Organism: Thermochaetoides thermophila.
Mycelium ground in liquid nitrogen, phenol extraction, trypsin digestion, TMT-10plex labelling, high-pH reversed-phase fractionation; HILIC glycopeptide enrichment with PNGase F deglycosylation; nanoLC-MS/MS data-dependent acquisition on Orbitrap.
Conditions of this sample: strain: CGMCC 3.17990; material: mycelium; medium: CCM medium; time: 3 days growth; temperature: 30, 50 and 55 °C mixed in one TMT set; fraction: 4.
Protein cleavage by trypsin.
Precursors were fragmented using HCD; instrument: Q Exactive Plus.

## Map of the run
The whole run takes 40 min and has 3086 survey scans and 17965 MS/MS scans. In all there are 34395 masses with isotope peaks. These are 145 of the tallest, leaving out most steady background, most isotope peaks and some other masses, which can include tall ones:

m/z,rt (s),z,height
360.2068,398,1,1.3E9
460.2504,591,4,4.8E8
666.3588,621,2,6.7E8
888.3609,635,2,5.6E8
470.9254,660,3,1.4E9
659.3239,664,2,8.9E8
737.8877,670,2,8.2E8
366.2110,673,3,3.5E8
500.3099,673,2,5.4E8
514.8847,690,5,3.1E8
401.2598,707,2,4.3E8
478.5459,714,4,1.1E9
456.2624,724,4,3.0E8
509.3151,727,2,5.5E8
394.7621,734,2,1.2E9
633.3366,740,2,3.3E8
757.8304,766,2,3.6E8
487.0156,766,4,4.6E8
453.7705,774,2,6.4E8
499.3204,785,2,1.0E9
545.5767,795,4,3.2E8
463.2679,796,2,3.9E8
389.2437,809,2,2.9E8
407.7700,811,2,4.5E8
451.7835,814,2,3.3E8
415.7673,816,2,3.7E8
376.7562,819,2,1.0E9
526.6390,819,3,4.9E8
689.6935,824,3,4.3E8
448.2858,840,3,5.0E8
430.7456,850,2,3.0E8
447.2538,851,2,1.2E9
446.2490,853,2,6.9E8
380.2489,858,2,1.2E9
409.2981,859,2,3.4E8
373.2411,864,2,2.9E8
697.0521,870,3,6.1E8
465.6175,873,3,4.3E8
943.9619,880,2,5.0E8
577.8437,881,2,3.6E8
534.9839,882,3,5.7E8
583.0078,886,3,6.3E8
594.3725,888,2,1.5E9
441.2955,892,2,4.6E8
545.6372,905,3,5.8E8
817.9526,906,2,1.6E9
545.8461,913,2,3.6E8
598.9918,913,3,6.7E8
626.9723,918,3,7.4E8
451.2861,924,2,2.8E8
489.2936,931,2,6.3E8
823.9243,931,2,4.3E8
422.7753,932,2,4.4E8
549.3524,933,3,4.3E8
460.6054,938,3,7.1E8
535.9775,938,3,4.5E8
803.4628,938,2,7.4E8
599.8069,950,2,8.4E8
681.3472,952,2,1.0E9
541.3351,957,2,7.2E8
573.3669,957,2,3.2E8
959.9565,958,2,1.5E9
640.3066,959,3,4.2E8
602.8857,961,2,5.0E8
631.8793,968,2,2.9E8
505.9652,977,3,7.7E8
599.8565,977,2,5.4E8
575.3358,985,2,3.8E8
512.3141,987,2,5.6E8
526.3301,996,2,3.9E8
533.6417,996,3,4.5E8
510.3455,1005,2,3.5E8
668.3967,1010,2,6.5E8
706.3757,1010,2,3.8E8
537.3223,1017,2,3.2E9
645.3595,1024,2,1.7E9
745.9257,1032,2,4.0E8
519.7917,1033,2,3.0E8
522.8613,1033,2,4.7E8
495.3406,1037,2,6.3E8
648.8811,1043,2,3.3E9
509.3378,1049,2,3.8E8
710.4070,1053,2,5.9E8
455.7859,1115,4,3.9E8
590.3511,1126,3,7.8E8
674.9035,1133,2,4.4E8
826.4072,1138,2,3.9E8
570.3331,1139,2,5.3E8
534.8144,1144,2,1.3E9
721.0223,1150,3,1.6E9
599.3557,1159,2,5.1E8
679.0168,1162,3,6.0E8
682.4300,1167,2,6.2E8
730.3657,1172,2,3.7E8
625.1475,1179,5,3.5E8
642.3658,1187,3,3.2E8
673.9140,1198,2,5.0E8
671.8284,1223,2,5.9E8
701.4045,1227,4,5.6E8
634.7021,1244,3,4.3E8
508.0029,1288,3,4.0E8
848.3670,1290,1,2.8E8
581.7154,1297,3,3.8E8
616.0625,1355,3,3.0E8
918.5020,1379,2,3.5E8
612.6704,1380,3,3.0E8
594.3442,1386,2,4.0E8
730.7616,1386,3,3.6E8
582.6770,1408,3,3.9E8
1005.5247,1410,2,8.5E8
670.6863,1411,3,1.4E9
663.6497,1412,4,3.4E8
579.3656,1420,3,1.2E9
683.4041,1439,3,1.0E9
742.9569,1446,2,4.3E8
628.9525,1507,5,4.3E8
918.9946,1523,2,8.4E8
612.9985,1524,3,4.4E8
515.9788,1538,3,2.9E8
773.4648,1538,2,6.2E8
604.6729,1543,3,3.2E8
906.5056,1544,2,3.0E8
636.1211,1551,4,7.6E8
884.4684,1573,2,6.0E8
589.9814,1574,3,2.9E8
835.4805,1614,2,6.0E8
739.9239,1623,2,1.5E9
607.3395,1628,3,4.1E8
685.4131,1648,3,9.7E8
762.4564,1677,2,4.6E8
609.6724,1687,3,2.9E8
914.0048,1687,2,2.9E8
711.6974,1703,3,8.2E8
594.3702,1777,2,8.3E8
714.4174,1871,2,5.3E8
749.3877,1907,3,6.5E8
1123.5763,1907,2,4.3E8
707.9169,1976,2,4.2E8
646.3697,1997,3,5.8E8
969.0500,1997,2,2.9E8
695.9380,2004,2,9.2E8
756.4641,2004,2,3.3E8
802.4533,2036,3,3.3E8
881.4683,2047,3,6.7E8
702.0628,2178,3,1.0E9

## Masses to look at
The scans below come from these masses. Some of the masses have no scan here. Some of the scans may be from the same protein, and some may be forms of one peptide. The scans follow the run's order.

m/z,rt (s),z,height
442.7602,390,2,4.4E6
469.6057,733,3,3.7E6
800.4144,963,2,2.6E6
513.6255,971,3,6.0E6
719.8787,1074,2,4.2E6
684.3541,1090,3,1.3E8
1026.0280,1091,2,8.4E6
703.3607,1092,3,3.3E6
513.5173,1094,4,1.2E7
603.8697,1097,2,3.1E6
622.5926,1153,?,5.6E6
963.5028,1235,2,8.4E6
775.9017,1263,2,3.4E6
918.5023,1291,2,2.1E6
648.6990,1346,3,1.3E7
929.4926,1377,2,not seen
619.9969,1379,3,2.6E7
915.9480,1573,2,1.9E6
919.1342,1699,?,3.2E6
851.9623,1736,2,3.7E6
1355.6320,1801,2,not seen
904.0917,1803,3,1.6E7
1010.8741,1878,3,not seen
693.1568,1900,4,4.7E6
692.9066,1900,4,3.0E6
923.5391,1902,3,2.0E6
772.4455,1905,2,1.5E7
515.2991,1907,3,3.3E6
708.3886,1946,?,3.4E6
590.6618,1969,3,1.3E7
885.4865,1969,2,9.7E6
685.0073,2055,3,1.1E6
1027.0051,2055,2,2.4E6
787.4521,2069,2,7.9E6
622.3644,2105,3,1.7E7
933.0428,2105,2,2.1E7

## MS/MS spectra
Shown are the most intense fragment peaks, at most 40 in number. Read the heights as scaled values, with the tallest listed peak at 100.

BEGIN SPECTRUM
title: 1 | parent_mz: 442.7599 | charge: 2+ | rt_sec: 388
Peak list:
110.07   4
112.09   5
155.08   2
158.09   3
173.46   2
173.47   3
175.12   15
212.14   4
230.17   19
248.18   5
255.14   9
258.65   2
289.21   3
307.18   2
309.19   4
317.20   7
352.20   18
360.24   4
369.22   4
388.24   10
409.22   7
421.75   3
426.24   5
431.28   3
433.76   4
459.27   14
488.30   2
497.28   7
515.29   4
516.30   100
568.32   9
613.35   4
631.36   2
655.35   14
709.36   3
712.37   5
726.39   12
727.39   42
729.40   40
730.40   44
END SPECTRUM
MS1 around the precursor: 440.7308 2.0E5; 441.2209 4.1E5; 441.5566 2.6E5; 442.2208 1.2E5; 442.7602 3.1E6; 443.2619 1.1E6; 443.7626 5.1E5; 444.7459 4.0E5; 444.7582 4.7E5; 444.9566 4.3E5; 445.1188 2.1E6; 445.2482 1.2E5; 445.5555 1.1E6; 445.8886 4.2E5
Putative IDs: {"(+229.16)-SAAGPPR": 0.99}
Source protein: t-SNARE coiled-coil homology domain-containing protein (CTHT_0011500, G0S0W7, Chaetomium thermophilum)
Annotated peaks:
  112.09 imm. R-NH3
  155.08 GP internal
  158.09 y1-NH3
  175.12 y1
  230.17 whole tag
  255.14 y2-NH3
  289.21 a1
  317.20 b1
  352.20 y3-NH3
  360.24 a2
  369.22 y3
  388.24 b2
  409.22 y4-NH3
  426.24 y4
  431.28 a3
  433.76 parent-H2O²⁺
  459.27 b3
  488.30 a4
  497.28 y5
  516.30 b4
  568.32 y6
  613.35 b5

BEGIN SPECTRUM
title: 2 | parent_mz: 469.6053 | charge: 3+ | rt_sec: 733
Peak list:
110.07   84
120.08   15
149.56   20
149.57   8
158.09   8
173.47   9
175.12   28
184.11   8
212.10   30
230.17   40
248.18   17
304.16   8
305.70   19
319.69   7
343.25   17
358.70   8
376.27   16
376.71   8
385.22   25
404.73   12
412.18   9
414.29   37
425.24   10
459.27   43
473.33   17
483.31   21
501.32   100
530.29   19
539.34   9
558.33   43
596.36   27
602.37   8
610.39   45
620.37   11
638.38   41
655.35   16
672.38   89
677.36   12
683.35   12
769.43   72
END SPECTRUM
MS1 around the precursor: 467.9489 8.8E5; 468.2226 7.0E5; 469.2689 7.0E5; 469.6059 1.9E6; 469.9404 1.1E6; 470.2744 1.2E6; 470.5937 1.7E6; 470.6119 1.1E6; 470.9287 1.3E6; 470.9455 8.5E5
Putative IDs: {"(+229.16)-LASHPNVGNIR": 0.99}
Source protein: Aminotransferase-like protein (CTHT_0034100, G0S642, Chaetomium thermophilum)
Annotated peaks:
  110.07 imm. H
  158.09 y1-NH3
  175.12 y1
  184.11 PN-CO internal
  212.10 PN internal
  230.17 whole tag
  319.69 b4²⁺
  343.25 b1
  376.71 y7-NH3²⁺
  385.22 y7²⁺
  414.29 b2
  425.24 b6²⁺
  459.27 y4
  473.33 a3
  483.31 b3-H2O
  501.32 b3
  558.33 y5
  610.39 a4
  620.37 b4-H2O
  638.38 b4
  655.35 y6-NH3
  672.38 y6
  769.43 y7

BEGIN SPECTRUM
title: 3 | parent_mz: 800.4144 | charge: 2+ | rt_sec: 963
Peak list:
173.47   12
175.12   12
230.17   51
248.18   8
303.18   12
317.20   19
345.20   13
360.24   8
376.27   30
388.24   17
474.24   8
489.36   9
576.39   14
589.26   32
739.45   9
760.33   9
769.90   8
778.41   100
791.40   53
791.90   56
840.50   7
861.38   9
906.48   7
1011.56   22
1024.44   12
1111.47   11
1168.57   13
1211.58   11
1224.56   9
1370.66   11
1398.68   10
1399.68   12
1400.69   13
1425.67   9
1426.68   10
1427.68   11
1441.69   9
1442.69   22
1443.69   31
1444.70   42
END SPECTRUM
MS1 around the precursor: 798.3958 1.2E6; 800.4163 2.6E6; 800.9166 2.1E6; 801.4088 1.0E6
Putative IDs: {"(+229.16)-DEDGNTYSLK(+229.16)": 0.99}
Source protein: Putative lipid-binding protein (CTHT_0056130, G0SC68, Chaetomium thermophilum)
Annotated peaks:
  230.17 whole tag
  317.20 a1
  345.20 b1
  376.27 y1
  474.24 b2
  489.36 y2
  576.39 y3
  589.26 b3
  739.45 y4
  760.33 b5
  791.90 parent-NH3²⁺
  840.50 y5
  861.38 b6
  1011.56 y7
  1024.44 b7
  1111.47 b8
  1224.56 b9

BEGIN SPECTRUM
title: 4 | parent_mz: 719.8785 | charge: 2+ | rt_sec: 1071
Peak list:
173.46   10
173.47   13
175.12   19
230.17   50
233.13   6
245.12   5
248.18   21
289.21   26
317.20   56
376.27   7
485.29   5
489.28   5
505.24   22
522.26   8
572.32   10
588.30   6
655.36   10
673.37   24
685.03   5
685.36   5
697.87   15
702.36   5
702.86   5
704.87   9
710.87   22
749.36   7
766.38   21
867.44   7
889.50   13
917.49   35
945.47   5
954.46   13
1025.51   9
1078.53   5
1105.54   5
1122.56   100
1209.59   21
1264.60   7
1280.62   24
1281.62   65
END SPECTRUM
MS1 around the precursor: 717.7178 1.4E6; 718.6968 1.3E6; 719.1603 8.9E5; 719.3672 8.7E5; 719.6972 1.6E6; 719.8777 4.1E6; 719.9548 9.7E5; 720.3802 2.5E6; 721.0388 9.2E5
Putative IDs: {"(+229.16)-SPASTPFPYSR": 0.99}
Source protein: Uncharacterized protein (CTHT_0033770, G0S5V6, Chaetomium thermophilum)
Annotated peaks:
  175.12 y1
  230.17 whole tag
  245.12 y2-NH3
  289.21 a1
  317.20 b1
  485.29 b3
  505.24 y4-NH3
  522.26 y4
  572.32 b4
  655.36 b5-H2O
  673.37 b5
  710.87 parent-H2O²⁺
  749.36 y6-NH3
  766.38 y6
  867.44 y7
  889.50 a7
  917.49 b7
  954.46 y8
  1025.51 y9
  1122.56 y10

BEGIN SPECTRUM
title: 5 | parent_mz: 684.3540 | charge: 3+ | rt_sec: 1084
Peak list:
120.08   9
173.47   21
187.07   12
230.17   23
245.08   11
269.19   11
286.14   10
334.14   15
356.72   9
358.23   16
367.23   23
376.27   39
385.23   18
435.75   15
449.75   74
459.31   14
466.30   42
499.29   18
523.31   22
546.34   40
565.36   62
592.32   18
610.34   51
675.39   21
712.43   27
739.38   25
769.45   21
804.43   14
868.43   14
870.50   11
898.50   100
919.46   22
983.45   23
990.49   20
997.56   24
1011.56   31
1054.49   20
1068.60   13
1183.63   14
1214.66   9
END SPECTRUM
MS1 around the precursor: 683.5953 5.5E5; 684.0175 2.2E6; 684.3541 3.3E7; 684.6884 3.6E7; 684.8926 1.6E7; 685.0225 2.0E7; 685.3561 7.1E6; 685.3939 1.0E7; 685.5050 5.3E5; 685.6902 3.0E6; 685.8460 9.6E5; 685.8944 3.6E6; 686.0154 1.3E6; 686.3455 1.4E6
Putative IDs: {"(+229.16)-HVVFGEVADEESM(+15.99)K(+229.16)": 0.99}
Source protein: Peptidyl-prolyl cis-trans isomerase (CTHT_0055370, G0SBZ8, Chaetomium thermophilum)
Annotated peaks:
  120.08 imm. F
  187.07 GE internal
  230.17 whole tag
  245.08 DE internal
  286.14 GEV internal
  334.14 FGE internal
  356.72 b4²⁺
  367.23 b1
  376.27 y1
  385.23 b5²⁺
  449.75 b6²⁺
  459.31 y2-CH4SO
  466.30 b2
  499.29 b7²⁺
  523.31 y2
  546.34 y3-CH4SO
  565.36 b3
  592.32 b9²⁺
  610.34 y3
  675.39 y4-CH4SO
  712.43 b4
  739.38 y4
  769.45 b5
  804.43 y5-CH4SO
  868.43 y5
  870.50 a6
  898.50 b6
  919.46 y6-CH4SO
  983.45 y6
  990.49 y7-CH4SO
  997.56 b7
  1054.49 y7
  1068.60 b8
  1183.63 b9

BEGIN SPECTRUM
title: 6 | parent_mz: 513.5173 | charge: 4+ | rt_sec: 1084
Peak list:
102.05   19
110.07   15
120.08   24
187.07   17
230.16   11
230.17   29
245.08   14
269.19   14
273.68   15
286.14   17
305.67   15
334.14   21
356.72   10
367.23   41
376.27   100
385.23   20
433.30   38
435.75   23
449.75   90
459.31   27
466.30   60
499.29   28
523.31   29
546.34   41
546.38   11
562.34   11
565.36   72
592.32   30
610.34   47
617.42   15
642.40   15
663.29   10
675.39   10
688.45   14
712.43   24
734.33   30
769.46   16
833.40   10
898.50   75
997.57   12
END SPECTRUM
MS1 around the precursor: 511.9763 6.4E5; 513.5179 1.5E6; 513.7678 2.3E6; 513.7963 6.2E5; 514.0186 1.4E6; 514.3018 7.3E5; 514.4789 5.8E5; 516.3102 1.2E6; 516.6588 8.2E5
Same neutral mass as scan 5, in a different charge state and at about the same time. The peaks in common include that scan's b6, b6²⁺, b7, b7²⁺, b9²⁺, y1, y2 and y3.
Putative IDs: {"(+229.16)-HVVFGEVADEESM(+15.99)K(+229.16)": 0.99}
Source protein: Peptidyl-prolyl cis-trans isomerase (CTHT_0055370, G0SBZ8, Chaetomium thermophilum)
Annotated peaks:
  102.05 imm. E
  110.07 imm. H
  120.08 imm. F
  187.07 GE internal
  230.17 whole tag
  245.08 DE internal
  273.68 y3-CH4SO²⁺
  286.14 GEV internal
  305.67 y3²⁺
  334.14 FGE internal
  356.72 b4²⁺
  367.23 b1
  376.27 y1
  385.23 b5²⁺
  449.75 b6²⁺
  459.31 y2-CH4SO
  466.30 b2
  499.29 b7²⁺
  523.31 y2
  546.34 y3-CH4SO
  565.36 b3
  592.32 b9²⁺
  610.34 y3
  675.39 y4-CH4SO
  712.43 b4
  769.46 b5
  898.50 b6
  997.57 b7

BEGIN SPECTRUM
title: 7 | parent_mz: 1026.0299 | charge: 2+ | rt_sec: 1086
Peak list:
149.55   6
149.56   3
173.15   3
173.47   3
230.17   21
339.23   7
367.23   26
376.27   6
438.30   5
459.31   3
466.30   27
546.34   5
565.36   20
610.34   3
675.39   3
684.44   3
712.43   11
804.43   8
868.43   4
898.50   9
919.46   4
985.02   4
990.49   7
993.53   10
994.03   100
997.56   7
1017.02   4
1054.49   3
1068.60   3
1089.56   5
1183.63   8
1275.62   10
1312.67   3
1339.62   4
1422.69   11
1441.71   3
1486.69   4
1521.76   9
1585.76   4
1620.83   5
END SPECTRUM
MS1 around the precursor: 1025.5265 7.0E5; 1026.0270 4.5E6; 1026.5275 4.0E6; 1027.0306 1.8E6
The same neutral mass as scan 5, at another charge and at about the same time. Recurring here: that scan's b6, b7, b8, b9, y1, y3, y5 and y7.
Putative IDs: {"(+229.16)-HVVFGEVADEESM(+15.99)K(+229.16)": 0.99}
Source protein: Peptidyl-prolyl cis-trans isomerase (CTHT_0055370, G0SBZ8, Chaetomium thermophilum)
Annotated peaks:
  230.17 whole tag
  339.23 a1
  367.23 b1
  376.27 y1
  438.30 a2
  459.31 y2-CH4SO
  466.30 b2
  546.34 y3-CH4SO
  565.36 b3
  610.34 y3
  675.39 y4-CH4SO
  684.44 a4
  712.43 b4
  804.43 y5-CH4SO
  868.43 y5
  898.50 b6
  919.46 y6-CH4SO
  990.49 y7-CH4SO
  994.03 parent-CH4SO²⁺
  997.56 b7
  1017.02 parent-H2O²⁺
  1054.49 y7
  1068.60 b8
  1089.56 y8-CH4SO
  1183.63 b9
  1275.62 y10-CH4SO
  1312.67 b10
  1339.62 y10
  1422.69 y11-CH4SO
  1441.71 b11
  1486.69 y11
  1521.76 y12-CH4SO
  1585.76 y12
  1620.83 y13-CH4SO

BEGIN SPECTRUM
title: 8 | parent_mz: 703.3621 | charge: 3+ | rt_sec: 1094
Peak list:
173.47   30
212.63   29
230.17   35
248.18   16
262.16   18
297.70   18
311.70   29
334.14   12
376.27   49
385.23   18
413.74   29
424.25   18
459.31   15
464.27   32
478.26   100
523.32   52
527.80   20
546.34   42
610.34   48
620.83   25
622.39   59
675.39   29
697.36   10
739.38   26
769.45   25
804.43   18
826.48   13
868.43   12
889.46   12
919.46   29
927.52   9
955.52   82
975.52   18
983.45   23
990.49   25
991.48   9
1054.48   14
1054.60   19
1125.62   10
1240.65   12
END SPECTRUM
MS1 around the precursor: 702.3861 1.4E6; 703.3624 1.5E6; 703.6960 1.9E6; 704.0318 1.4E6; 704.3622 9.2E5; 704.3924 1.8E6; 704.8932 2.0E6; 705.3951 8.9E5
Against scan 7, the neutral mass is about 57.02 Da heavier. The peaks in common include that scan's y1, y3 and y5. Shifted by that mass: that scan's b1 to 424.25, b2 to 523.32, b3 to 622.39, b4 to 769.45, b6 to 955.52.
Putative IDs: {"(+229.16)-H(+57.02)VVFGEVADEESM(+15.99)K(+229.16)": 0.90}
Source protein: Peptidyl-prolyl cis-trans isomerase (CTHT_0055370, G0SBZ8, Chaetomium thermophilum)
Annotated peaks:
  212.63 b1²⁺
  230.17 whole tag
  262.16 b2²⁺
  311.70 b3²⁺
  334.14 FGE internal
  376.27 y1
  385.23 b4²⁺
  413.74 b5²⁺
  424.25 b1
  459.31 y2-CH4SO
  478.26 b6²⁺
  523.32 b2
  527.80 b7²⁺
  546.34 y3-CH4SO
  610.34 y3
  620.83 b9²⁺
  622.39 b3
  675.39 y4-CH4SO
  697.36 parent-H2O³⁺
  739.38 y4
  769.45 b4
  804.43 y5-CH4SO
  826.48 b5
  868.43 y5
  919.46 y6-CH4SO
  927.52 a6
  955.52 b6
  983.45 y6
  990.49 y7-CH4SO
  1125.62 b8
  1240.65 b9

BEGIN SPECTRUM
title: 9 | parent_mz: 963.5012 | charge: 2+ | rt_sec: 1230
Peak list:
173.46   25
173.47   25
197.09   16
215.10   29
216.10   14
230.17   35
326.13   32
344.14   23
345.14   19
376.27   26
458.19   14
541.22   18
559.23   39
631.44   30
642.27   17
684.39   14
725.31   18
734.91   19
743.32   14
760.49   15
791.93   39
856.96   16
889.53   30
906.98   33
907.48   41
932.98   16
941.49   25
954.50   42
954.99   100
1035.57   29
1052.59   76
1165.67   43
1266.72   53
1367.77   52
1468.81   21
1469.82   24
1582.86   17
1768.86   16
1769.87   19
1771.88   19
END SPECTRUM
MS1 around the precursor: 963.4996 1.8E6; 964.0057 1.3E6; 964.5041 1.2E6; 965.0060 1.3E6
Putative IDs: {"(+42.01)-ATENTTTIYEEVRK(+229.16)": 0.99}
Source protein: Arsenite methyltransferase (CTHT_0041800, G0SAC6, Chaetomium thermophilum)
Annotated peaks:
  197.09 b2-H2O
  215.10 b2
  216.10 NT internal
  230.17 whole tag
  326.13 b3-H2O
  344.14 b3
  345.14 TEN internal
  376.27 y1
  458.19 b4
  541.22 b5-H2O
  559.23 b5
  631.44 y3
  642.27 b6-H2O
  684.39 y9²⁺
  734.91 y10²⁺
  743.32 b7-H2O
  760.49 y4
  791.93 y11²⁺
  889.53 y5
  906.98 y13²⁺
  907.48 y13²⁺+i
  954.50 parent-H2O²⁺
  954.99 parent-NH3²⁺
  1035.57 y6-NH3
  1052.59 y6
  1165.67 y7
  1266.72 y8
  1367.77 y9
  1468.81 y10
  1469.82 y10+i
  1582.86 y11

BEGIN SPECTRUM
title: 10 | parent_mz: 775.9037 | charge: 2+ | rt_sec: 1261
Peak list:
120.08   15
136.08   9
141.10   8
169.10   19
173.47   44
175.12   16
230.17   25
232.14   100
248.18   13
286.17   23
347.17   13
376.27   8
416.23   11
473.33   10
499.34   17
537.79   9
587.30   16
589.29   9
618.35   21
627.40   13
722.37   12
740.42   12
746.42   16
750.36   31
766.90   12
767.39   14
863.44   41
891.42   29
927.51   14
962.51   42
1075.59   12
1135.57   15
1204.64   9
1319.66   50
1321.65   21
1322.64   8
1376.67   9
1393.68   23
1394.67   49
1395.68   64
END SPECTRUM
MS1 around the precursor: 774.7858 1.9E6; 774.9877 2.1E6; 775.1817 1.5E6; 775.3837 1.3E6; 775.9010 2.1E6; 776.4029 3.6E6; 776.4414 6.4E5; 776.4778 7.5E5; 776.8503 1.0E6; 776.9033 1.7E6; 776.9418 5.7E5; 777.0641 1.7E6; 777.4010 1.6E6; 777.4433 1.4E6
Putative IDs: {"(+229.16)-GEGNYLVLEDGR": 0.99}
Source protein: Aminotransferase-like protein (CTHT_0034100, G0S642, Chaetomium thermophilum)
Annotated peaks:
  136.08 imm. Y
  175.12 y1
  230.17 whole tag
  232.14 y2
  347.17 y3
  416.23 b2
  587.30 b4
  589.29 y5
  722.37 a5
  750.36 b5
  766.90 parent-H2O²⁺
  767.39 parent-NH3²⁺
  863.44 b6
  962.51 b7
  1075.59 b8
  1135.57 y10
  1204.64 b9
  1319.66 b10
  1376.67 b11

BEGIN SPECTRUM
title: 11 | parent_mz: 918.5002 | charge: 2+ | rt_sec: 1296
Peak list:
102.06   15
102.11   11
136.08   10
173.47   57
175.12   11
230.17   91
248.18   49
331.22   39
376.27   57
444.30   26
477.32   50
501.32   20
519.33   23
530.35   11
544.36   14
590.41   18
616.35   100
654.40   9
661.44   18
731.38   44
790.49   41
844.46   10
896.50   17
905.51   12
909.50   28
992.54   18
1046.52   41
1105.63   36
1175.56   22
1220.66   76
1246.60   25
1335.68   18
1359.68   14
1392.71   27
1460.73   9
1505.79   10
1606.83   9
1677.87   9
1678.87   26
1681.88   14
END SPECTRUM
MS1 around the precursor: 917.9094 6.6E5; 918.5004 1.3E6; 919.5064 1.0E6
Putative IDs: {"(+229.16)-TIGDDLSDEAITK(+229.16)": 0.99}
Source protein: Citrate synthase (CTHT_0008530, G0S029, Chaetomium thermophilum)
Annotated peaks:
  102.06 imm. E
  230.17 whole tag
  331.22 b1
  376.27 y1
  444.30 b2
  477.32 y2
  501.32 b3
  590.41 y3
  616.35 b4
  661.44 y4
  731.38 b5
  790.49 y5
  844.46 b6
  905.51 y6
  909.50 parent-H2O²⁺
  992.54 y7
  1046.52 b8
  1105.63 y8
  1175.56 b9
  1220.66 y9
  1246.60 b10
  1335.68 y10
  1359.68 b11
  1392.71 y11
  1460.73 b12
  1505.79 y12

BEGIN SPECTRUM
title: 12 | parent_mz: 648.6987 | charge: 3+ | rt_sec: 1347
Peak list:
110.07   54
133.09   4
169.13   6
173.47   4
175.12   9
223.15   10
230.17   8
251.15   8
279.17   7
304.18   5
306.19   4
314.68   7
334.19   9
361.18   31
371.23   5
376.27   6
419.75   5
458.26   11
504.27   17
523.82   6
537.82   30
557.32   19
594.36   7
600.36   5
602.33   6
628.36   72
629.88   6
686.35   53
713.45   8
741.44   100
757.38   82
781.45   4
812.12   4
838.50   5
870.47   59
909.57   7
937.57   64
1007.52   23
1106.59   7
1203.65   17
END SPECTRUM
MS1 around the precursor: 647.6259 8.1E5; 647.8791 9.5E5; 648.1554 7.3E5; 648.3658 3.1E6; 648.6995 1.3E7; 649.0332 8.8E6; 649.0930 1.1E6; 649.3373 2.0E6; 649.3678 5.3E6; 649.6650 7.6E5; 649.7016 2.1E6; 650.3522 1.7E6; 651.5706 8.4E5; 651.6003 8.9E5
Putative IDs: {"(+229.16)-NNVAIPVHIAPLDGER": 0.99}
Source protein: Mitochondrial protein (CTHT_0016250, G0S276, Chaetomium thermophilum)
Annotated peaks:
  110.07 imm. H
  175.12 y1
  223.15 HI-CO internal
  230.17 whole tag
  251.15 HI internal
  334.19 PVH internal
  361.18 y3
  458.26 b2
  504.27 y9²⁺
  537.82 b8²⁺
  557.32 b3
  594.36 b9²⁺
  602.33 y11²⁺
  628.36 b4
  629.88 b10²⁺
  686.35 y6
  713.45 a5
  741.44 b5
  757.38 y7
  838.50 b6
  870.47 y8
  909.57 a7
  937.57 b7
  1007.52 y9
  1106.59 y10
  1203.65 y11

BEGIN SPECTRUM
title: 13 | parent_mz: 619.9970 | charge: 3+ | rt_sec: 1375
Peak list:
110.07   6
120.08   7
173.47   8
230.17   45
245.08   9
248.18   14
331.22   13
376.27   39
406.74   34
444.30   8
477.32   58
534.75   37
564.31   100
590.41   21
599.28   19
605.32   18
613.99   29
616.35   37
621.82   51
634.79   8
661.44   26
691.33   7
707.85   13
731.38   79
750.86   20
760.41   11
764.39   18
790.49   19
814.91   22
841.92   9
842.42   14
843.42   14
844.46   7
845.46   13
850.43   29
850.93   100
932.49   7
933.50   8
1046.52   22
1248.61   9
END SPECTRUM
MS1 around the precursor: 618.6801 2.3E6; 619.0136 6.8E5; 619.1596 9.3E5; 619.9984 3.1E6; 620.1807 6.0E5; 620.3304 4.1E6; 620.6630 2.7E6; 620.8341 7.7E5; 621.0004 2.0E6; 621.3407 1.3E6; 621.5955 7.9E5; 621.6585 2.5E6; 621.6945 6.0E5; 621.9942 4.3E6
Against scan 11, the neutral mass is about 21.98 Da heavier. The peaks in common include scan 11's b4, b5, b6, y1, y2, y3, y4 and y5.
Putative IDs: {"(+229.16)-TIGDDLSDEAITK(+229.16) + a sodium ion in place of a proton (+21.982 Da) (site open)": 0.90}
Source protein: Citrate synthase (CTHT_0008530, G0S029, Chaetomium thermophilum)
Annotated peaks:
  230.17 whole tag
  331.22 b1
  376.27 y1
  444.30 b2
  477.32 y2
  564.31 y8²⁺
  590.41 y3
  613.99 parent-H2O³⁺
  616.35 b4
  621.82 y9²⁺
  661.44 y4
  707.85 y11²⁺
  731.38 b5
  764.39 y12²⁺
  790.49 y5
  844.46 b6

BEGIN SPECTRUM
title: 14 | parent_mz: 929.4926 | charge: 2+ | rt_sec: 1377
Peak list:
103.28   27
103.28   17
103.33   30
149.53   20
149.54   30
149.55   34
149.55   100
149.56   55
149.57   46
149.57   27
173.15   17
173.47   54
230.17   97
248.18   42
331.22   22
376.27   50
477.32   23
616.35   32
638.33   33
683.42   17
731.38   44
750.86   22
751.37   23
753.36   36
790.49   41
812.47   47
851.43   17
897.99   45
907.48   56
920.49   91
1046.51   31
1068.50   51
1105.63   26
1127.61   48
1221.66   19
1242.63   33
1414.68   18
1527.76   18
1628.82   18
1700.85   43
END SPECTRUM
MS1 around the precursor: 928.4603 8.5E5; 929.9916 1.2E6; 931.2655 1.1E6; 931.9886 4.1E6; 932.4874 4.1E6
The same neutral mass as scan 13, in a different charge state and at about the same time. The peaks in common include that scan's b1, b4, b5, y1, y2 and y5.
Putative IDs: {"(+229.16)-TIGDDLSDEAITK(+229.16) plus a sodium ion in place of a proton (+21.982 Da), site not determined": 0.90}
Source protein: Citrate synthase (CTHT_0008530, G0S029, Chaetomium thermophilum)
Annotated peaks:
  230.17 whole tag
  331.22 b1
  376.27 y1
  477.32 y2
  616.35 b4
  731.38 b5
  790.49 y5
  920.49 parent-H2O²⁺
  1068.50 b8
  1127.61 y8
  1242.63 y9
  1414.68 y11
  1527.76 y12

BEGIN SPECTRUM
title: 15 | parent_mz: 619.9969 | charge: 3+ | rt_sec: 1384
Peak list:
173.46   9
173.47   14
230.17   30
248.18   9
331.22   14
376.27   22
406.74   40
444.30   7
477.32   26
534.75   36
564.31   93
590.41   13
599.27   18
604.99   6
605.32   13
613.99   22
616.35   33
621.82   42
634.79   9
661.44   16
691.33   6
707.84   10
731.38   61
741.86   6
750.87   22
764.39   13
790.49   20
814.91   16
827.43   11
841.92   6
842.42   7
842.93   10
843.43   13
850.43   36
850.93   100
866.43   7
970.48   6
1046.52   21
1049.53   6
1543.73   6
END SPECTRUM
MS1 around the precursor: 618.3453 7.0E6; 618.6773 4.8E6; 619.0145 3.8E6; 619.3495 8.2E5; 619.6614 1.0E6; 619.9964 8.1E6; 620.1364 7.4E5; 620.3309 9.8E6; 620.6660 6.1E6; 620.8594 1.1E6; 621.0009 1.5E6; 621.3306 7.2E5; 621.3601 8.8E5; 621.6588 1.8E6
Same precursor as scan 13 and at about the same time. The peaks in common include scan 13's y2, y3, y4, y5, y8²⁺, y9²⁺, y11²⁺ and y12²⁺.
Putative IDs: {"(+229.16)-TIGDDLSDEAITK(+229.16) and a sodium ion in place of a proton (+21.982 Da), position not fixed by the fragments": 0.90}
Source protein: Citrate synthase (CTHT_0008530, G0S029, Chaetomium thermophilum)
Annotated peaks:
  230.17 whole tag
  331.22 b1
  376.27 y1
  444.30 b2
  477.32 y2
  564.31 y8²⁺
  590.41 y3
  613.99 parent-H2O³⁺
  616.35 b4
  621.82 y9²⁺
  661.44 y4
  707.84 y11²⁺
  731.38 b5
  764.39 y12²⁺
  790.49 y5

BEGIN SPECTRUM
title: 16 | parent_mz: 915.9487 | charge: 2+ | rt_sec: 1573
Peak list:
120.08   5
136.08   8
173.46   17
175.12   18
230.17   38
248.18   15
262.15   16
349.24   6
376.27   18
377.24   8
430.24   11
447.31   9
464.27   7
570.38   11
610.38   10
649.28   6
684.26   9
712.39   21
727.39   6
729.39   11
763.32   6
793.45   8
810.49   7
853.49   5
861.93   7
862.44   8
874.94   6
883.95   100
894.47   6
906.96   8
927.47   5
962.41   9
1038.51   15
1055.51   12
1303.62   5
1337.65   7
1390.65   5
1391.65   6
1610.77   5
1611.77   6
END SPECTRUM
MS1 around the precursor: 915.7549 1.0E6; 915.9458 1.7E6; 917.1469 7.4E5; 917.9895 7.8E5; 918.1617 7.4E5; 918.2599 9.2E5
Putative IDs: {"(+229.16)-FSFTPNDIADM(+15.99)TAR": 0.90}
Source protein: Putative lipid-binding protein (CTHT_0056130, G0SC68, Chaetomium thermophilum)
Annotated peaks:
  120.08 imm. F
  175.12 y1
  230.17 whole tag
  349.24 a1
  377.24 b1
  430.24 y4-CH4SO
  464.27 b2
  712.39 b4
  729.39 y7-CH4SO
  883.95 parent-CH4SO²⁺
  1038.51 b7
  1055.51 y10-CH4SO
  1303.62 y12-CH4SO
  1337.65 b10
  1390.65 y13-CH4SO
  1391.65 y13-CH4SO+i

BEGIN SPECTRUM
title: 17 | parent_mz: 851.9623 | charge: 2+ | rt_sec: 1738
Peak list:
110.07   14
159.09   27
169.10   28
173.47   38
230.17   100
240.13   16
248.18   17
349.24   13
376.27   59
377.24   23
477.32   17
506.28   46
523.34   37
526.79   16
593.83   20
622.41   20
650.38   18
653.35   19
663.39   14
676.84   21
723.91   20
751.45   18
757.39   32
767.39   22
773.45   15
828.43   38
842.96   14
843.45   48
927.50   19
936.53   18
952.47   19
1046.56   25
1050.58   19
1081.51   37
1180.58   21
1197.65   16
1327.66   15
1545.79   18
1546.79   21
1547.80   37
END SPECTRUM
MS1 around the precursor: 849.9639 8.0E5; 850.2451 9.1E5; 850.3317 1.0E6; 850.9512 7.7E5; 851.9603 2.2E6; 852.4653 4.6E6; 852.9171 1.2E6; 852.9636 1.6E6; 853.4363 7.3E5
Putative IDs: {"(+229.16)-FEFNGQEVFK(+229.16)": 0.99}
Source protein: Putative lipid-binding protein (CTHT_0056130, G0SC68, Chaetomium thermophilum)
Annotated peaks:
  230.17 whole tag
  349.24 a1
  376.27 y1
  377.24 b1
  506.28 b2
  523.34 y2
  622.41 y3
  653.35 b3
  751.45 y4
  767.39 b4
  842.96 parent-H2O²⁺
  843.45 parent-NH3²⁺
  936.53 y6
  952.47 b6
  1050.58 y7
  1081.51 b7
  1180.58 b8
  1197.65 y8

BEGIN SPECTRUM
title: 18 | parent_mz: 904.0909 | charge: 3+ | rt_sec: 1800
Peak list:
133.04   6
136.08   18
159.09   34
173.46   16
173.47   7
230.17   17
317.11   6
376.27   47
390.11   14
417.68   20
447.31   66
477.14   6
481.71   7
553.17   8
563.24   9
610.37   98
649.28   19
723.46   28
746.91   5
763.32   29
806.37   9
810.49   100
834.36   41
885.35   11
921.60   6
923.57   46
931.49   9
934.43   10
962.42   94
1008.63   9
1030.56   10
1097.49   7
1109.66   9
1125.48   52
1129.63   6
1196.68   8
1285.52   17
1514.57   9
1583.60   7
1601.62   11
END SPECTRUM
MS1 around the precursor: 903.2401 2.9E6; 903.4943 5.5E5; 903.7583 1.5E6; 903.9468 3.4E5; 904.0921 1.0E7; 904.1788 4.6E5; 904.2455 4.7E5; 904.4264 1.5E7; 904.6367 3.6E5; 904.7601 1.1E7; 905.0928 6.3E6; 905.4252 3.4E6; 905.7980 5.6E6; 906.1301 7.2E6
Putative IDs: {"(+229.16)-C(+57.02)SGDNAQYC(+57.02)GGDSWLSLYAK(+229.16)": 0.99}
Source protein: WSC domain-containing protein (CTHT_0037010, G0S7P0, Chaetomium thermophilum)
Annotated peaks:
  133.04 imm. C(cam)
  136.08 imm. Y
  159.09 imm. W
  230.17 whole tag
  317.11 GGDS internal
  376.27 y1
  390.11 C(+57.02)GGD internal
  447.31 y2
  610.37 y3
  649.28 b4
  723.46 y4
  763.32 b5
  806.37 a6
  810.49 y5
  834.36 b6
  923.57 y6
  934.43 a7
  962.42 b7
  1097.49 a8
  1109.66 y7
  1125.48 b8
  1196.68 y8
  1285.52 b9
  1514.57 b12
  1583.60 b13-H2O
  1601.62 b13

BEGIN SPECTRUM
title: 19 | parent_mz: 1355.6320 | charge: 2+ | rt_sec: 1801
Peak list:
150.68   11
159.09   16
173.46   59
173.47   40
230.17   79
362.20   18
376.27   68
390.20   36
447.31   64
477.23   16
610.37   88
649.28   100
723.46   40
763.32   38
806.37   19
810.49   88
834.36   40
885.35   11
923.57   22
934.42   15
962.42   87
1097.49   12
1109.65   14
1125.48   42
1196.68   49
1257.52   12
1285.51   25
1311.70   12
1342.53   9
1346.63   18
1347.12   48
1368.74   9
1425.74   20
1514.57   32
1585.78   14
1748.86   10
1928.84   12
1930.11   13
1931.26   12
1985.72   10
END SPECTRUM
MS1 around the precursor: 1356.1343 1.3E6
Same neutral mass as scan 18, in a different charge state and at about the same time. The peaks in common include scan 18's y1, y2, y3, y4, y5, y6, y7 and y8.
Putative IDs: {"(+229.16)-C(+57.02)SGDNAQYC(+57.02)GGDSWLSLYAK(+229.16)": 0.99}
Source protein: WSC domain-containing protein (CTHT_0037010, G0S7P0, Chaetomium thermophilum)
Annotated peaks:
  159.09 imm. W
  230.17 whole tag
  362.20 a1
  376.27 y1
  390.20 b1
  447.31 y2
  477.23 b2
  610.37 y3
  649.28 b4
  723.46 y4
  763.32 b5
  806.37 a6
  810.49 y5
  834.36 b6
  923.57 y6
  934.42 a7
  962.42 b7
  1097.49 a8
  1109.65 y7
  1125.48 b8
  1196.68 y8
  1257.52 a9
  1285.51 b9
  1311.70 y9
  1342.53 b10
  1346.63 parent-H2O²⁺
  1347.12 parent-NH3²⁺
  1368.74 y10
  1425.74 y11
  1514.57 b12
  1585.78 y12
  1748.86 y13

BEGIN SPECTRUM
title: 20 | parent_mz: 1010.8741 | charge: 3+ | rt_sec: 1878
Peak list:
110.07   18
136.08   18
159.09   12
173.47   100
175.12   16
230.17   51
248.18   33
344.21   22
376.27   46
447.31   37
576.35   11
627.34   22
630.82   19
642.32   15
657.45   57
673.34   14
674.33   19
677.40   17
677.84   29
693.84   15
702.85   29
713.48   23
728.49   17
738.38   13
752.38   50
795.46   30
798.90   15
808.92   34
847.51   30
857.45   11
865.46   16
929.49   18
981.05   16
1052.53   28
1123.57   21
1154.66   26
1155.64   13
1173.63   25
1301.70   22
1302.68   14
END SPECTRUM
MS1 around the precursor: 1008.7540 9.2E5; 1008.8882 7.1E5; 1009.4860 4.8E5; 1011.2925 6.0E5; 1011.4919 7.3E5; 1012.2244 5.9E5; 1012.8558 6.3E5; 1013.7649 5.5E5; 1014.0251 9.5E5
Putative IDs: {"(+229.16)-NPWPNVDAHSGVLLQYYGLTEAK(+229.16)": 0.99}
Source protein: Citrate synthase (CTHT_0008530, G0S029, Chaetomium thermophilum)
Annotated peaks:
  110.07 imm. H
  136.08 imm. Y
  159.09 imm. W
  230.17 whole tag
  344.21 b1
  376.27 y1
  447.31 y2
  576.35 y3
  627.34 b3
  630.82 b9²⁺
  674.33 b10²⁺
  677.40 y4
  693.84 b11-H2O²⁺
  702.85 b11²⁺
  752.38 b12²⁺
  808.92 b13²⁺
  847.51 y6
  865.46 b14²⁺
  929.49 b15²⁺
  981.05 y16-H2O²⁺
  1052.53 b7
  1123.57 b8
  1173.63 y8
  1301.70 y9

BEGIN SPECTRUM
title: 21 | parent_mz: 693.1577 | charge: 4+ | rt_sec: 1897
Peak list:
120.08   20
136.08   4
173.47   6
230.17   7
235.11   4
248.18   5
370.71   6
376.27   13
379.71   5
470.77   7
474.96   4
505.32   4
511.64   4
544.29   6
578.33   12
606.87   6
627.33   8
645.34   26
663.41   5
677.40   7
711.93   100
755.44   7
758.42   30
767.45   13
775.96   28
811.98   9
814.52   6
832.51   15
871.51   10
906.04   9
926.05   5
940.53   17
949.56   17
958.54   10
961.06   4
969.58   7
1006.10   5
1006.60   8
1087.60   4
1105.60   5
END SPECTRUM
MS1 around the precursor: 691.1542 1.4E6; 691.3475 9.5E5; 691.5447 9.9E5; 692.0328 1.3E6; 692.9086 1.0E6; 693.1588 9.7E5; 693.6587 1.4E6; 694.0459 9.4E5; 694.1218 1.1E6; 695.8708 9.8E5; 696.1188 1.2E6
Putative IDs: {"(+229.16)-EGQTIISFLQPIQNRPLVEK(+229.16) isolated at M+1": 0.99}
Source protein: NAD(P) transhydrogenase, mitochondrial (CTHT_0027680, G0S774, Chaetomium thermophilum)
Annotated peaks:
  120.08 imm. F
  230.17 whole tag
  235.11 SF internal
  376.27 y1
  474.96 y10³⁺
  505.32 y2
  544.29 b3
  606.87 y8²⁺
  627.33 b4-H2O
  645.34 b4
  663.41 y9²⁺
  711.93 y10²⁺
  758.42 b5
  767.45 y11-NH3²⁺
  775.96 y11²⁺
  814.52 y5
  832.51 y12²⁺
  871.51 b6
  906.04 y13²⁺
  940.53 b7-H2O
  949.56 y14²⁺
  958.54 b7
  1006.10 y15²⁺
  1006.60 y15²⁺+i
  1087.60 b8-H2O
  1105.60 b8

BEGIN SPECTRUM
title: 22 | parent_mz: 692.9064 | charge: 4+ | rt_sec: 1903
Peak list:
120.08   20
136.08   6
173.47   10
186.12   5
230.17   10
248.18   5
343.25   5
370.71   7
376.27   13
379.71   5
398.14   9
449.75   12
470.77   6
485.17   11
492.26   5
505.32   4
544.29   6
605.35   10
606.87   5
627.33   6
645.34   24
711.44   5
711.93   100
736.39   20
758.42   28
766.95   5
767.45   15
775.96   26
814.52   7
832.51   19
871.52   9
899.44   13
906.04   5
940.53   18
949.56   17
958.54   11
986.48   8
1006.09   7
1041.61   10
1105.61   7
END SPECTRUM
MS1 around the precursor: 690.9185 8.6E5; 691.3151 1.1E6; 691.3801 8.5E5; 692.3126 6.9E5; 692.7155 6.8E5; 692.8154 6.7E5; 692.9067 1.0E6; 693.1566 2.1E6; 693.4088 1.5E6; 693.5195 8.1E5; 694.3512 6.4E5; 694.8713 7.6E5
Putative IDs: {"(+229.16)-EGQTIISFLQPIQNRPLVEK(+229.16)": 0.99}
Source protein: NAD(P) transhydrogenase, mitochondrial (CTHT_0027680, G0S774, Chaetomium thermophilum)
Annotated peaks:
  120.08 imm. F
  230.17 whole tag
  376.27 y1
  505.32 y2
  544.29 b3
  606.87 y8²⁺
  627.33 b4-H2O
  645.34 b4
  711.93 y10²⁺
  758.42 b5
  766.95 y11-H2O²⁺
  767.45 y11-NH3²⁺
  775.96 y11²⁺
  814.52 y5
  832.51 y12²⁺
  906.04 y13²⁺
  940.53 b7-H2O
  949.56 y14²⁺
  958.54 b7
  1006.09 y15²⁺
  1105.61 b8

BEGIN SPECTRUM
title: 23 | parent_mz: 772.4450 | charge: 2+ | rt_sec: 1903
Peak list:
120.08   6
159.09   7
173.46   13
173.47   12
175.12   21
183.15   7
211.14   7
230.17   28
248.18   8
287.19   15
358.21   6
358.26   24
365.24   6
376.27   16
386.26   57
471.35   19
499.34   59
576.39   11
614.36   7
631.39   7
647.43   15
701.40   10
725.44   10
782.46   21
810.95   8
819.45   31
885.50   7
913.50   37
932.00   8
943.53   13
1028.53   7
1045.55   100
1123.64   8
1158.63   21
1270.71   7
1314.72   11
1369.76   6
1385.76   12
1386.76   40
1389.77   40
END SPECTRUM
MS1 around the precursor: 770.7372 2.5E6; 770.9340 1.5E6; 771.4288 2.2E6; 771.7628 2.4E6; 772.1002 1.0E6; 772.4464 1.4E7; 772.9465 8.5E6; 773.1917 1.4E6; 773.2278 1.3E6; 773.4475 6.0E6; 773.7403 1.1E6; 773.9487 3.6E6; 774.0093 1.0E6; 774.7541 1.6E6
Putative IDs: {"(+229.16)-GVIPEGMPLFVR": 0.99}
Source protein: NADH:flavin oxidoreductase/NADH oxidase N-terminal domain-containing protein (CTHT_0052870, G0SDS9, Chaetomium thermophilum)
Annotated peaks:
  120.08 imm. F
  175.12 y1
  183.15 IP-CO internal
  211.14 IP internal
  230.17 whole tag
  287.19 b1
  358.21 PLF internal
  358.26 a2
  386.26 b2
  471.35 a3
  499.34 b3
  614.36 y5-NH3
  631.39 y5
  725.44 b5
  782.46 b6
  819.45 y7
  885.50 a7
  913.50 b7
  1028.53 y9-NH3
  1045.55 y9
  1123.64 b9
  1158.63 y10
  1270.71 b10
  1369.76 b11

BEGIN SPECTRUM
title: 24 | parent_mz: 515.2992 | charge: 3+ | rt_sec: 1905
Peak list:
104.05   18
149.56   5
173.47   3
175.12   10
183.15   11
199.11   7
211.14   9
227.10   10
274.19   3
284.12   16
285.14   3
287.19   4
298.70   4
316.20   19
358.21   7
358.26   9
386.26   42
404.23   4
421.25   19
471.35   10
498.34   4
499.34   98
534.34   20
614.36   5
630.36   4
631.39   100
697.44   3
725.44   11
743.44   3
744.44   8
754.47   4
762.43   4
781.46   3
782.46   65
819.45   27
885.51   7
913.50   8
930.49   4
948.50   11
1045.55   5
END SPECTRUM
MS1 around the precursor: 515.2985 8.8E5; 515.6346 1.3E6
The same neutral mass as scan 23, in a different charge state and at about the same time. Shared peaks include scan 23's b3, b5, b6, b7, y1, y5, y7 and y9.
Putative IDs: {"(+229.16)-GVIPEGMPLFVR": 0.99}
Source protein: NADH:flavin oxidoreductase/NADH oxidase N-terminal domain-containing protein (CTHT_0052870, G0SDS9, Chaetomium thermophilum)
Annotated peaks:
  104.05 imm. M
  175.12 y1
  183.15 IP-CO internal
  199.11 PE-CO internal
  211.14 IP internal
  227.10 PE internal
  274.19 y2
  284.12 PEG internal
  287.19 b1
  316.20 y5²⁺
  358.21 PLF internal
  358.26 a2
  386.26 b2
  404.23 y3-NH3
  421.25 y3
  471.35 a3
  499.34 b3
  534.34 y4
  614.36 y5-NH3
  631.39 y5
  697.44 a5
  725.44 b5
  754.47 a6
  762.43 y6
  782.46 b6
  819.45 y7
  885.51 a7
  913.50 b7
  930.49 y8-H2O
  948.50 y8
  1045.55 y9

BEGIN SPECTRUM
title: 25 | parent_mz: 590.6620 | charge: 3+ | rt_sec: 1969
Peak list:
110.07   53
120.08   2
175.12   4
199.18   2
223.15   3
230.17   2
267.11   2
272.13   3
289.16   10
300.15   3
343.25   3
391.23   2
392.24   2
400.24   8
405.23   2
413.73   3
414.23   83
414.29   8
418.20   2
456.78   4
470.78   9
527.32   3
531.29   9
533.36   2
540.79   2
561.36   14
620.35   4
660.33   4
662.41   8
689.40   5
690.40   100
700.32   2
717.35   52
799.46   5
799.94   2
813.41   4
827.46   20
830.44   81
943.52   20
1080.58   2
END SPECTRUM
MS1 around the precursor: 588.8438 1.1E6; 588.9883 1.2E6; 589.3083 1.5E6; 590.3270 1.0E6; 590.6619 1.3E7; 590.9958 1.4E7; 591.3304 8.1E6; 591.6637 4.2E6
Putative IDs: {"(+229.16)-LAFEHILGELENR": 0.99}
Source protein: DNA-directed RNA polymerase subunit (CTHT_0058480, G0SCU7, Chaetomium thermophilum)
Annotated peaks:
  110.07 imm. H
  120.08 imm. F
  175.12 y1
  230.17 whole tag
  267.11 EH internal
  272.13 y2-NH3
  289.16 y2
  300.15 LGE internal
  343.25 b1
  405.23 b5-H2O²⁺
  414.23 b5²⁺
  414.29 b2
  418.20 y3
  470.78 b6²⁺
  527.32 b7²⁺
  531.29 y4
  533.36 a3
  540.79 y9²⁺
  561.36 b3
  620.35 b9²⁺
  660.33 y5
  662.41 a4
  690.40 b4
  700.32 y6-NH3
  717.35 y6
  799.46 a5
  813.41 y7-NH3
  827.46 b5
  830.44 y7
  943.52 y8
  1080.58 y9

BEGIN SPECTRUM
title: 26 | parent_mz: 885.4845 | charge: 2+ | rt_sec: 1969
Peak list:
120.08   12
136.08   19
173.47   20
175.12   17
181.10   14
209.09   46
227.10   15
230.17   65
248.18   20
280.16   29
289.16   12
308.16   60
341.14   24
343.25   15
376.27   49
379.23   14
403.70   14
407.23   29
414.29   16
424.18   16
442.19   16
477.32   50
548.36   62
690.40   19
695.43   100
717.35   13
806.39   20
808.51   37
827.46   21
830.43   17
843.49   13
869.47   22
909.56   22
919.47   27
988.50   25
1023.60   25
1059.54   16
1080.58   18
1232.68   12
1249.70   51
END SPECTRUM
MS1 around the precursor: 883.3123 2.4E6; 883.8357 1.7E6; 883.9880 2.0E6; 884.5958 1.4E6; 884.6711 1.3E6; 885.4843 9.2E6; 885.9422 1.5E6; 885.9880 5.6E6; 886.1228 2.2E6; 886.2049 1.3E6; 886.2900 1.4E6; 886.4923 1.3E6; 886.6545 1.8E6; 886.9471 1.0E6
Same neutral mass as scan 25, at another charge and at about the same time. Recurring here: scan 25's b2, b4, b5, y1, y2, y6, y7 and y9.
Putative IDs: {"(+229.16)-LAFEHILGELENR": 0.90}
Source protein: DNA-directed RNA polymerase subunit (CTHT_0058480, G0SCU7, Chaetomium thermophilum)
Annotated peaks:
  120.08 imm. F
  175.12 y1
  230.17 whole tag
  289.16 y2
  343.25 b1
  414.29 b2
  690.40 b4
  717.35 y6
  827.46 b5
  830.43 y7
  1080.58 y9

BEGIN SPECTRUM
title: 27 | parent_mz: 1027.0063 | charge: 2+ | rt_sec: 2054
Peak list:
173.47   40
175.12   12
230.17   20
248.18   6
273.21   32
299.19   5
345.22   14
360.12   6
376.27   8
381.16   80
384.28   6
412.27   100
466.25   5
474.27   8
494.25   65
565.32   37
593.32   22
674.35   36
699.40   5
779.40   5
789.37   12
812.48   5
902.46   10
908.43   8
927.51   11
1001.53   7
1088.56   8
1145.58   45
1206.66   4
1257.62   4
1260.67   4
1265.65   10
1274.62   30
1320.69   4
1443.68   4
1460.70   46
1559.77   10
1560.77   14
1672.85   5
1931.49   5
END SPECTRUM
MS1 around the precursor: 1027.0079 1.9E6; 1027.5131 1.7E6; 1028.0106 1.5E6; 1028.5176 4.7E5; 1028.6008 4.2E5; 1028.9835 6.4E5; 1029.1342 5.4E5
Putative IDs: {"(+229.16)-C(+47.98)LVWEGSVLDAEEGIR": 0.90}
Source protein: Citrate synthase (CTHT_0008530, G0S029, Chaetomium thermophilum)
Annotated peaks:
  175.12 y1
  230.17 whole tag
  345.22 y3
  381.16 b1
  466.25 a2
  474.27 y4
  494.25 b2
  565.32 a3
  593.32 b3
  674.35 y6
  779.40 b4
  789.37 y7
  902.46 y8
  908.43 b5
  1001.53 y9
  1088.56 y10
  1145.58 y11
  1274.62 y12
  1443.68 y13-NH3
  1460.70 y13
  1559.77 y14
  1560.77 y14+i
  1672.85 y15

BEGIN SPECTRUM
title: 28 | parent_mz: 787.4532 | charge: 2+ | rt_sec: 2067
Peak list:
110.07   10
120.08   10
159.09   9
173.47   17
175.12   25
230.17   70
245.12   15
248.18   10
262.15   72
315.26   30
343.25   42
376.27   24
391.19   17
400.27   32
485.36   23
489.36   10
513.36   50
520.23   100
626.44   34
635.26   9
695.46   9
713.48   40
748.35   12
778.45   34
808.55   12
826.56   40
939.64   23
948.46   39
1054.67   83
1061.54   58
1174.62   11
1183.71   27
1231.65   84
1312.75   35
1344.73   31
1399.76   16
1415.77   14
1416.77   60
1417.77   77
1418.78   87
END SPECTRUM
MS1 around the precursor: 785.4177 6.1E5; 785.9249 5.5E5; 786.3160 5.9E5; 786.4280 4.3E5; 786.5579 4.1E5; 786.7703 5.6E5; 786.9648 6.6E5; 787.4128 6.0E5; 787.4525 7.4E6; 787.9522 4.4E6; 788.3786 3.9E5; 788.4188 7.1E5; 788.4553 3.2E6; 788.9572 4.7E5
Putative IDs: {"(+229.16)-LGILSLLDEESR": 0.99}
Source protein: Putative myosin MYO2 protein (CTHT_0028070, G0S7G6, Chaetomium thermophilum)
Annotated peaks:
  175.12 y1
  230.17 whole tag
  245.12 y2-NH3
  262.15 y2
  315.26 a1
  343.25 b1
  391.19 y3
  400.27 b2
  485.36 a3
  513.36 b3
  520.23 y4
  626.44 b4
  635.26 y5
  695.46 b5-H2O
  713.48 b5
  748.35 y6
  778.45 parent-H2O²⁺
  808.55 b6-H2O
  826.56 b6
  939.64 b7
  948.46 y8
  1054.67 b8
  1061.54 y9
  1174.62 y10
  1183.71 b9
  1231.65 y11
  1312.75 b10

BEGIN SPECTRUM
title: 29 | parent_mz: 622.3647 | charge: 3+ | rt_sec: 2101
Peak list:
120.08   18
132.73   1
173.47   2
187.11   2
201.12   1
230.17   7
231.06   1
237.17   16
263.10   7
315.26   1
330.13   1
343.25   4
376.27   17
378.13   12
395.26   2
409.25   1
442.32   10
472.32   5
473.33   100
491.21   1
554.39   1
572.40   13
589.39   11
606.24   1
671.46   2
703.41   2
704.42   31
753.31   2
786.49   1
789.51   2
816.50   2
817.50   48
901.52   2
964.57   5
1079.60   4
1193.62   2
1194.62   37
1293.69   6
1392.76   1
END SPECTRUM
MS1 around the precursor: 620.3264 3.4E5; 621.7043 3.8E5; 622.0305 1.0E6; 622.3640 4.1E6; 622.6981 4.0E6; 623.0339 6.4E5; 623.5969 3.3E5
Putative IDs: {"(+229.16)-IVFN(+0.98)LFDDVVPK(+229.16)": 0.99}
Source protein: Peptidyl-prolyl cis-trans isomerase (CTHT_0055370, G0SBZ8, Chaetomium thermophilum)
Annotated peaks:
  120.08 imm. F
  230.17 whole tag
  231.06 DD internal
  237.17 y2²⁺
  263.10 FN(+0.98) internal
  315.26 a1
  330.13 DDV internal
  343.25 b1
  376.27 y1
  378.13 FDD internal
  442.32 b2
  473.33 y2
  491.21 N(+0.98)LFD internal
  554.39 y3-H2O
  572.40 y3
  589.39 b3
  671.46 y4
  704.42 b4
  786.49 y5
  789.51 a5
  817.50 b5
  901.52 y6
  964.57 b6
  1079.60 b7
  1194.62 b8
  1293.69 b9
  1392.76 b10

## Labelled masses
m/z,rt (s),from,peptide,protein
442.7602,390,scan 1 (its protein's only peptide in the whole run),(+229.16)-SAAGPPR,t-SNARE coiled-coil homology domain-containing protein (G0S0W7) (rests on one peptide)
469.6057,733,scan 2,(+229.16)-LASHPNVGNIR,Aminotransferase-like protein (G0S642)
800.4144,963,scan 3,(+229.16)-DEDGNTYSLK(+229.16),Putative lipid-binding protein (G0SC68)
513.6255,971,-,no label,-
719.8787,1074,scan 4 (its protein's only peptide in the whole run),(+229.16)-SPASTPFPYSR,Uncharacterized protein (G0S5V6) (rests on one peptide)
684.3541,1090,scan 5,(+229.16)-HVVFGEVADEESM(+15.99)K(+229.16),Peptidyl-prolyl cis-trans isomerase (G0SBZ8)
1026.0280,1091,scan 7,(+229.16)-HVVFGEVADEESM(+15.99)K(+229.16),Peptidyl-prolyl cis-trans isomerase (G0SBZ8)
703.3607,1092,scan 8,(+229.16)-H(+57.02)VVFGEVADEESM(+15.99)K(+229.16),Peptidyl-prolyl cis-trans isomerase (G0SBZ8)
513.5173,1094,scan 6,(+229.16)-HVVFGEVADEESM(+15.99)K(+229.16),Peptidyl-prolyl cis-trans isomerase (G0SBZ8)
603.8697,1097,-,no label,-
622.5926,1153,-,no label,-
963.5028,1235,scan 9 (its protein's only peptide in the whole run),(+42.01)-ATENTTTIYEEVRK(+229.16),Arsenite methyltransferase (G0SAC6) (rests on one peptide)
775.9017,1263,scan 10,(+229.16)-GEGNYLVLEDGR,Aminotransferase-like protein (G0S642)
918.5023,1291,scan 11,(+229.16)-TIGDDLSDEAITK(+229.16),Citrate synthase (G0S029)
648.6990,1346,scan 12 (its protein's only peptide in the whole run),(+229.16)-NNVAIPVHIAPLDGER,Mitochondrial protein (G0S276) (rests on one peptide)
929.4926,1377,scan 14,"(+229.16)-TIGDDLSDEAITK(+229.16), carrying a sodium ion in place of a proton (+21.982 Da) at an undetermined site",Citrate synthase (G0S029)
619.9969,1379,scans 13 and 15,"(+229.16)-TIGDDLSDEAITK(+229.16) and a sodium ion in place of a proton (+21.982 Da), position not fixed by the fragments",Citrate synthase (G0S029)
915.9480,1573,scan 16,(+229.16)-FSFTPNDIADM(+15.99)TAR,Putative lipid-binding protein (G0SC68)
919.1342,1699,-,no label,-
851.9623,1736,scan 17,(+229.16)-FEFNGQEVFK(+229.16),Putative lipid-binding protein (G0SC68)
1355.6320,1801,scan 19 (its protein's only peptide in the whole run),(+229.16)-C(+57.02)SGDNAQYC(+57.02)GGDSWLSLYAK(+229.16),WSC domain-containing protein (G0S7P0) (rests on one peptide)
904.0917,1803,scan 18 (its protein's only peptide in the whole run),(+229.16)-C(+57.02)SGDNAQYC(+57.02)GGDSWLSLYAK(+229.16),WSC domain-containing protein (G0S7P0) (rests on one peptide)
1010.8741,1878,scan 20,(+229.16)-NPWPNVDAHSGVLLQYYGLTEAK(+229.16),Citrate synthase (G0S029)
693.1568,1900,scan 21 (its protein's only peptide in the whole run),(+229.16)-EGQTIISFLQPIQNRPLVEK(+229.16) isolated at M+1,"NAD(P) transhydrogenase, mitochondrial (G0S774) (rests on one peptide)"
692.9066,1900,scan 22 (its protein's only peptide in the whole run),(+229.16)-EGQTIISFLQPIQNRPLVEK(+229.16),"NAD(P) transhydrogenase, mitochondrial (G0S774) (rests on one peptide)"
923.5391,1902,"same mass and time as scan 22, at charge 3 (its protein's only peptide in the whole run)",(+229.16)-EGQTIISFLQPIQNRPLVEK(+229.16),"NAD(P) transhydrogenase, mitochondrial (G0S774) (rests on one peptide)"
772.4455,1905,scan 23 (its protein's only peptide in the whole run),(+229.16)-GVIPEGMPLFVR,NADH:flavin oxidoreductase/NADH oxidase N-terminal domain-containing protein (G0SDS9) (rests on one peptide)
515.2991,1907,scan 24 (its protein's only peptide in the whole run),(+229.16)-GVIPEGMPLFVR,NADH:flavin oxidoreductase/NADH oxidase N-terminal domain-containing protein (G0SDS9) (rests on one peptide)
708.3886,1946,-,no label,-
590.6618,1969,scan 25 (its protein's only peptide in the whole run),(+229.16)-LAFEHILGELENR,DNA-directed RNA polymerase subunit (G0SCU7) (rests on one peptide)
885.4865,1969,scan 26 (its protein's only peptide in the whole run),(+229.16)-LAFEHILGELENR,DNA-directed RNA polymerase subunit (G0SCU7) (rests on one peptide)
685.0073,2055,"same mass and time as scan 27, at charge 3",(+229.16)-C(+47.98)LVWEGSVLDAEEGIR,Citrate synthase (G0S029)
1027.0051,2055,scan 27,(+229.16)-C(+47.98)LVWEGSVLDAEEGIR,Citrate synthase (G0S029)
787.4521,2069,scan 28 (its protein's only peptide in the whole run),(+229.16)-LGILSLLDEESR,Putative myosin MYO2 protein (G0S7G6) (rests on one peptide)
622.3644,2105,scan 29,(+229.16)-IVFN(+0.98)LFDDVVPK(+229.16),Peptidyl-prolyl cis-trans isomerase (G0SBZ8)
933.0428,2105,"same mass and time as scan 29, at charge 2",(+229.16)-IVFN(+0.98)LFDDVVPK(+229.16),Peptidyl-prolyl cis-trans isomerase (G0SBZ8)

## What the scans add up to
- Scans 2 and 10: 2 peptides of Aminotransferase-like protein (CTHT_0034100, G0S642, Chaetomium thermophilum). These scans cover residues 41-52 and 370-380 of its 472 residues.
- Scans 3, 16 and 17: 3 peptides of Putative lipid-binding protein (CTHT_0056130, G0SC68, Chaetomium thermophilum). These scans cover residues 301-314, 1064-1073 and 1122-1131 of its 1993 residues.
- Scans 5, 6, 7, 8 and 29: 2 peptides of Peptidyl-prolyl cis-trans isomerase (CTHT_0055370, G0SBZ8, Chaetomium thermophilum). These scans cover residues 81-92 and 187-200 of its 230 residues.
- Scans 11, 13, 14, 15, 20 and 27: 3 peptides of Citrate synthase (CTHT_0008530, G0S029, Chaetomium thermophilum). These scans cover residues 86-101, 327-339 and 405-427 of its 473 residues.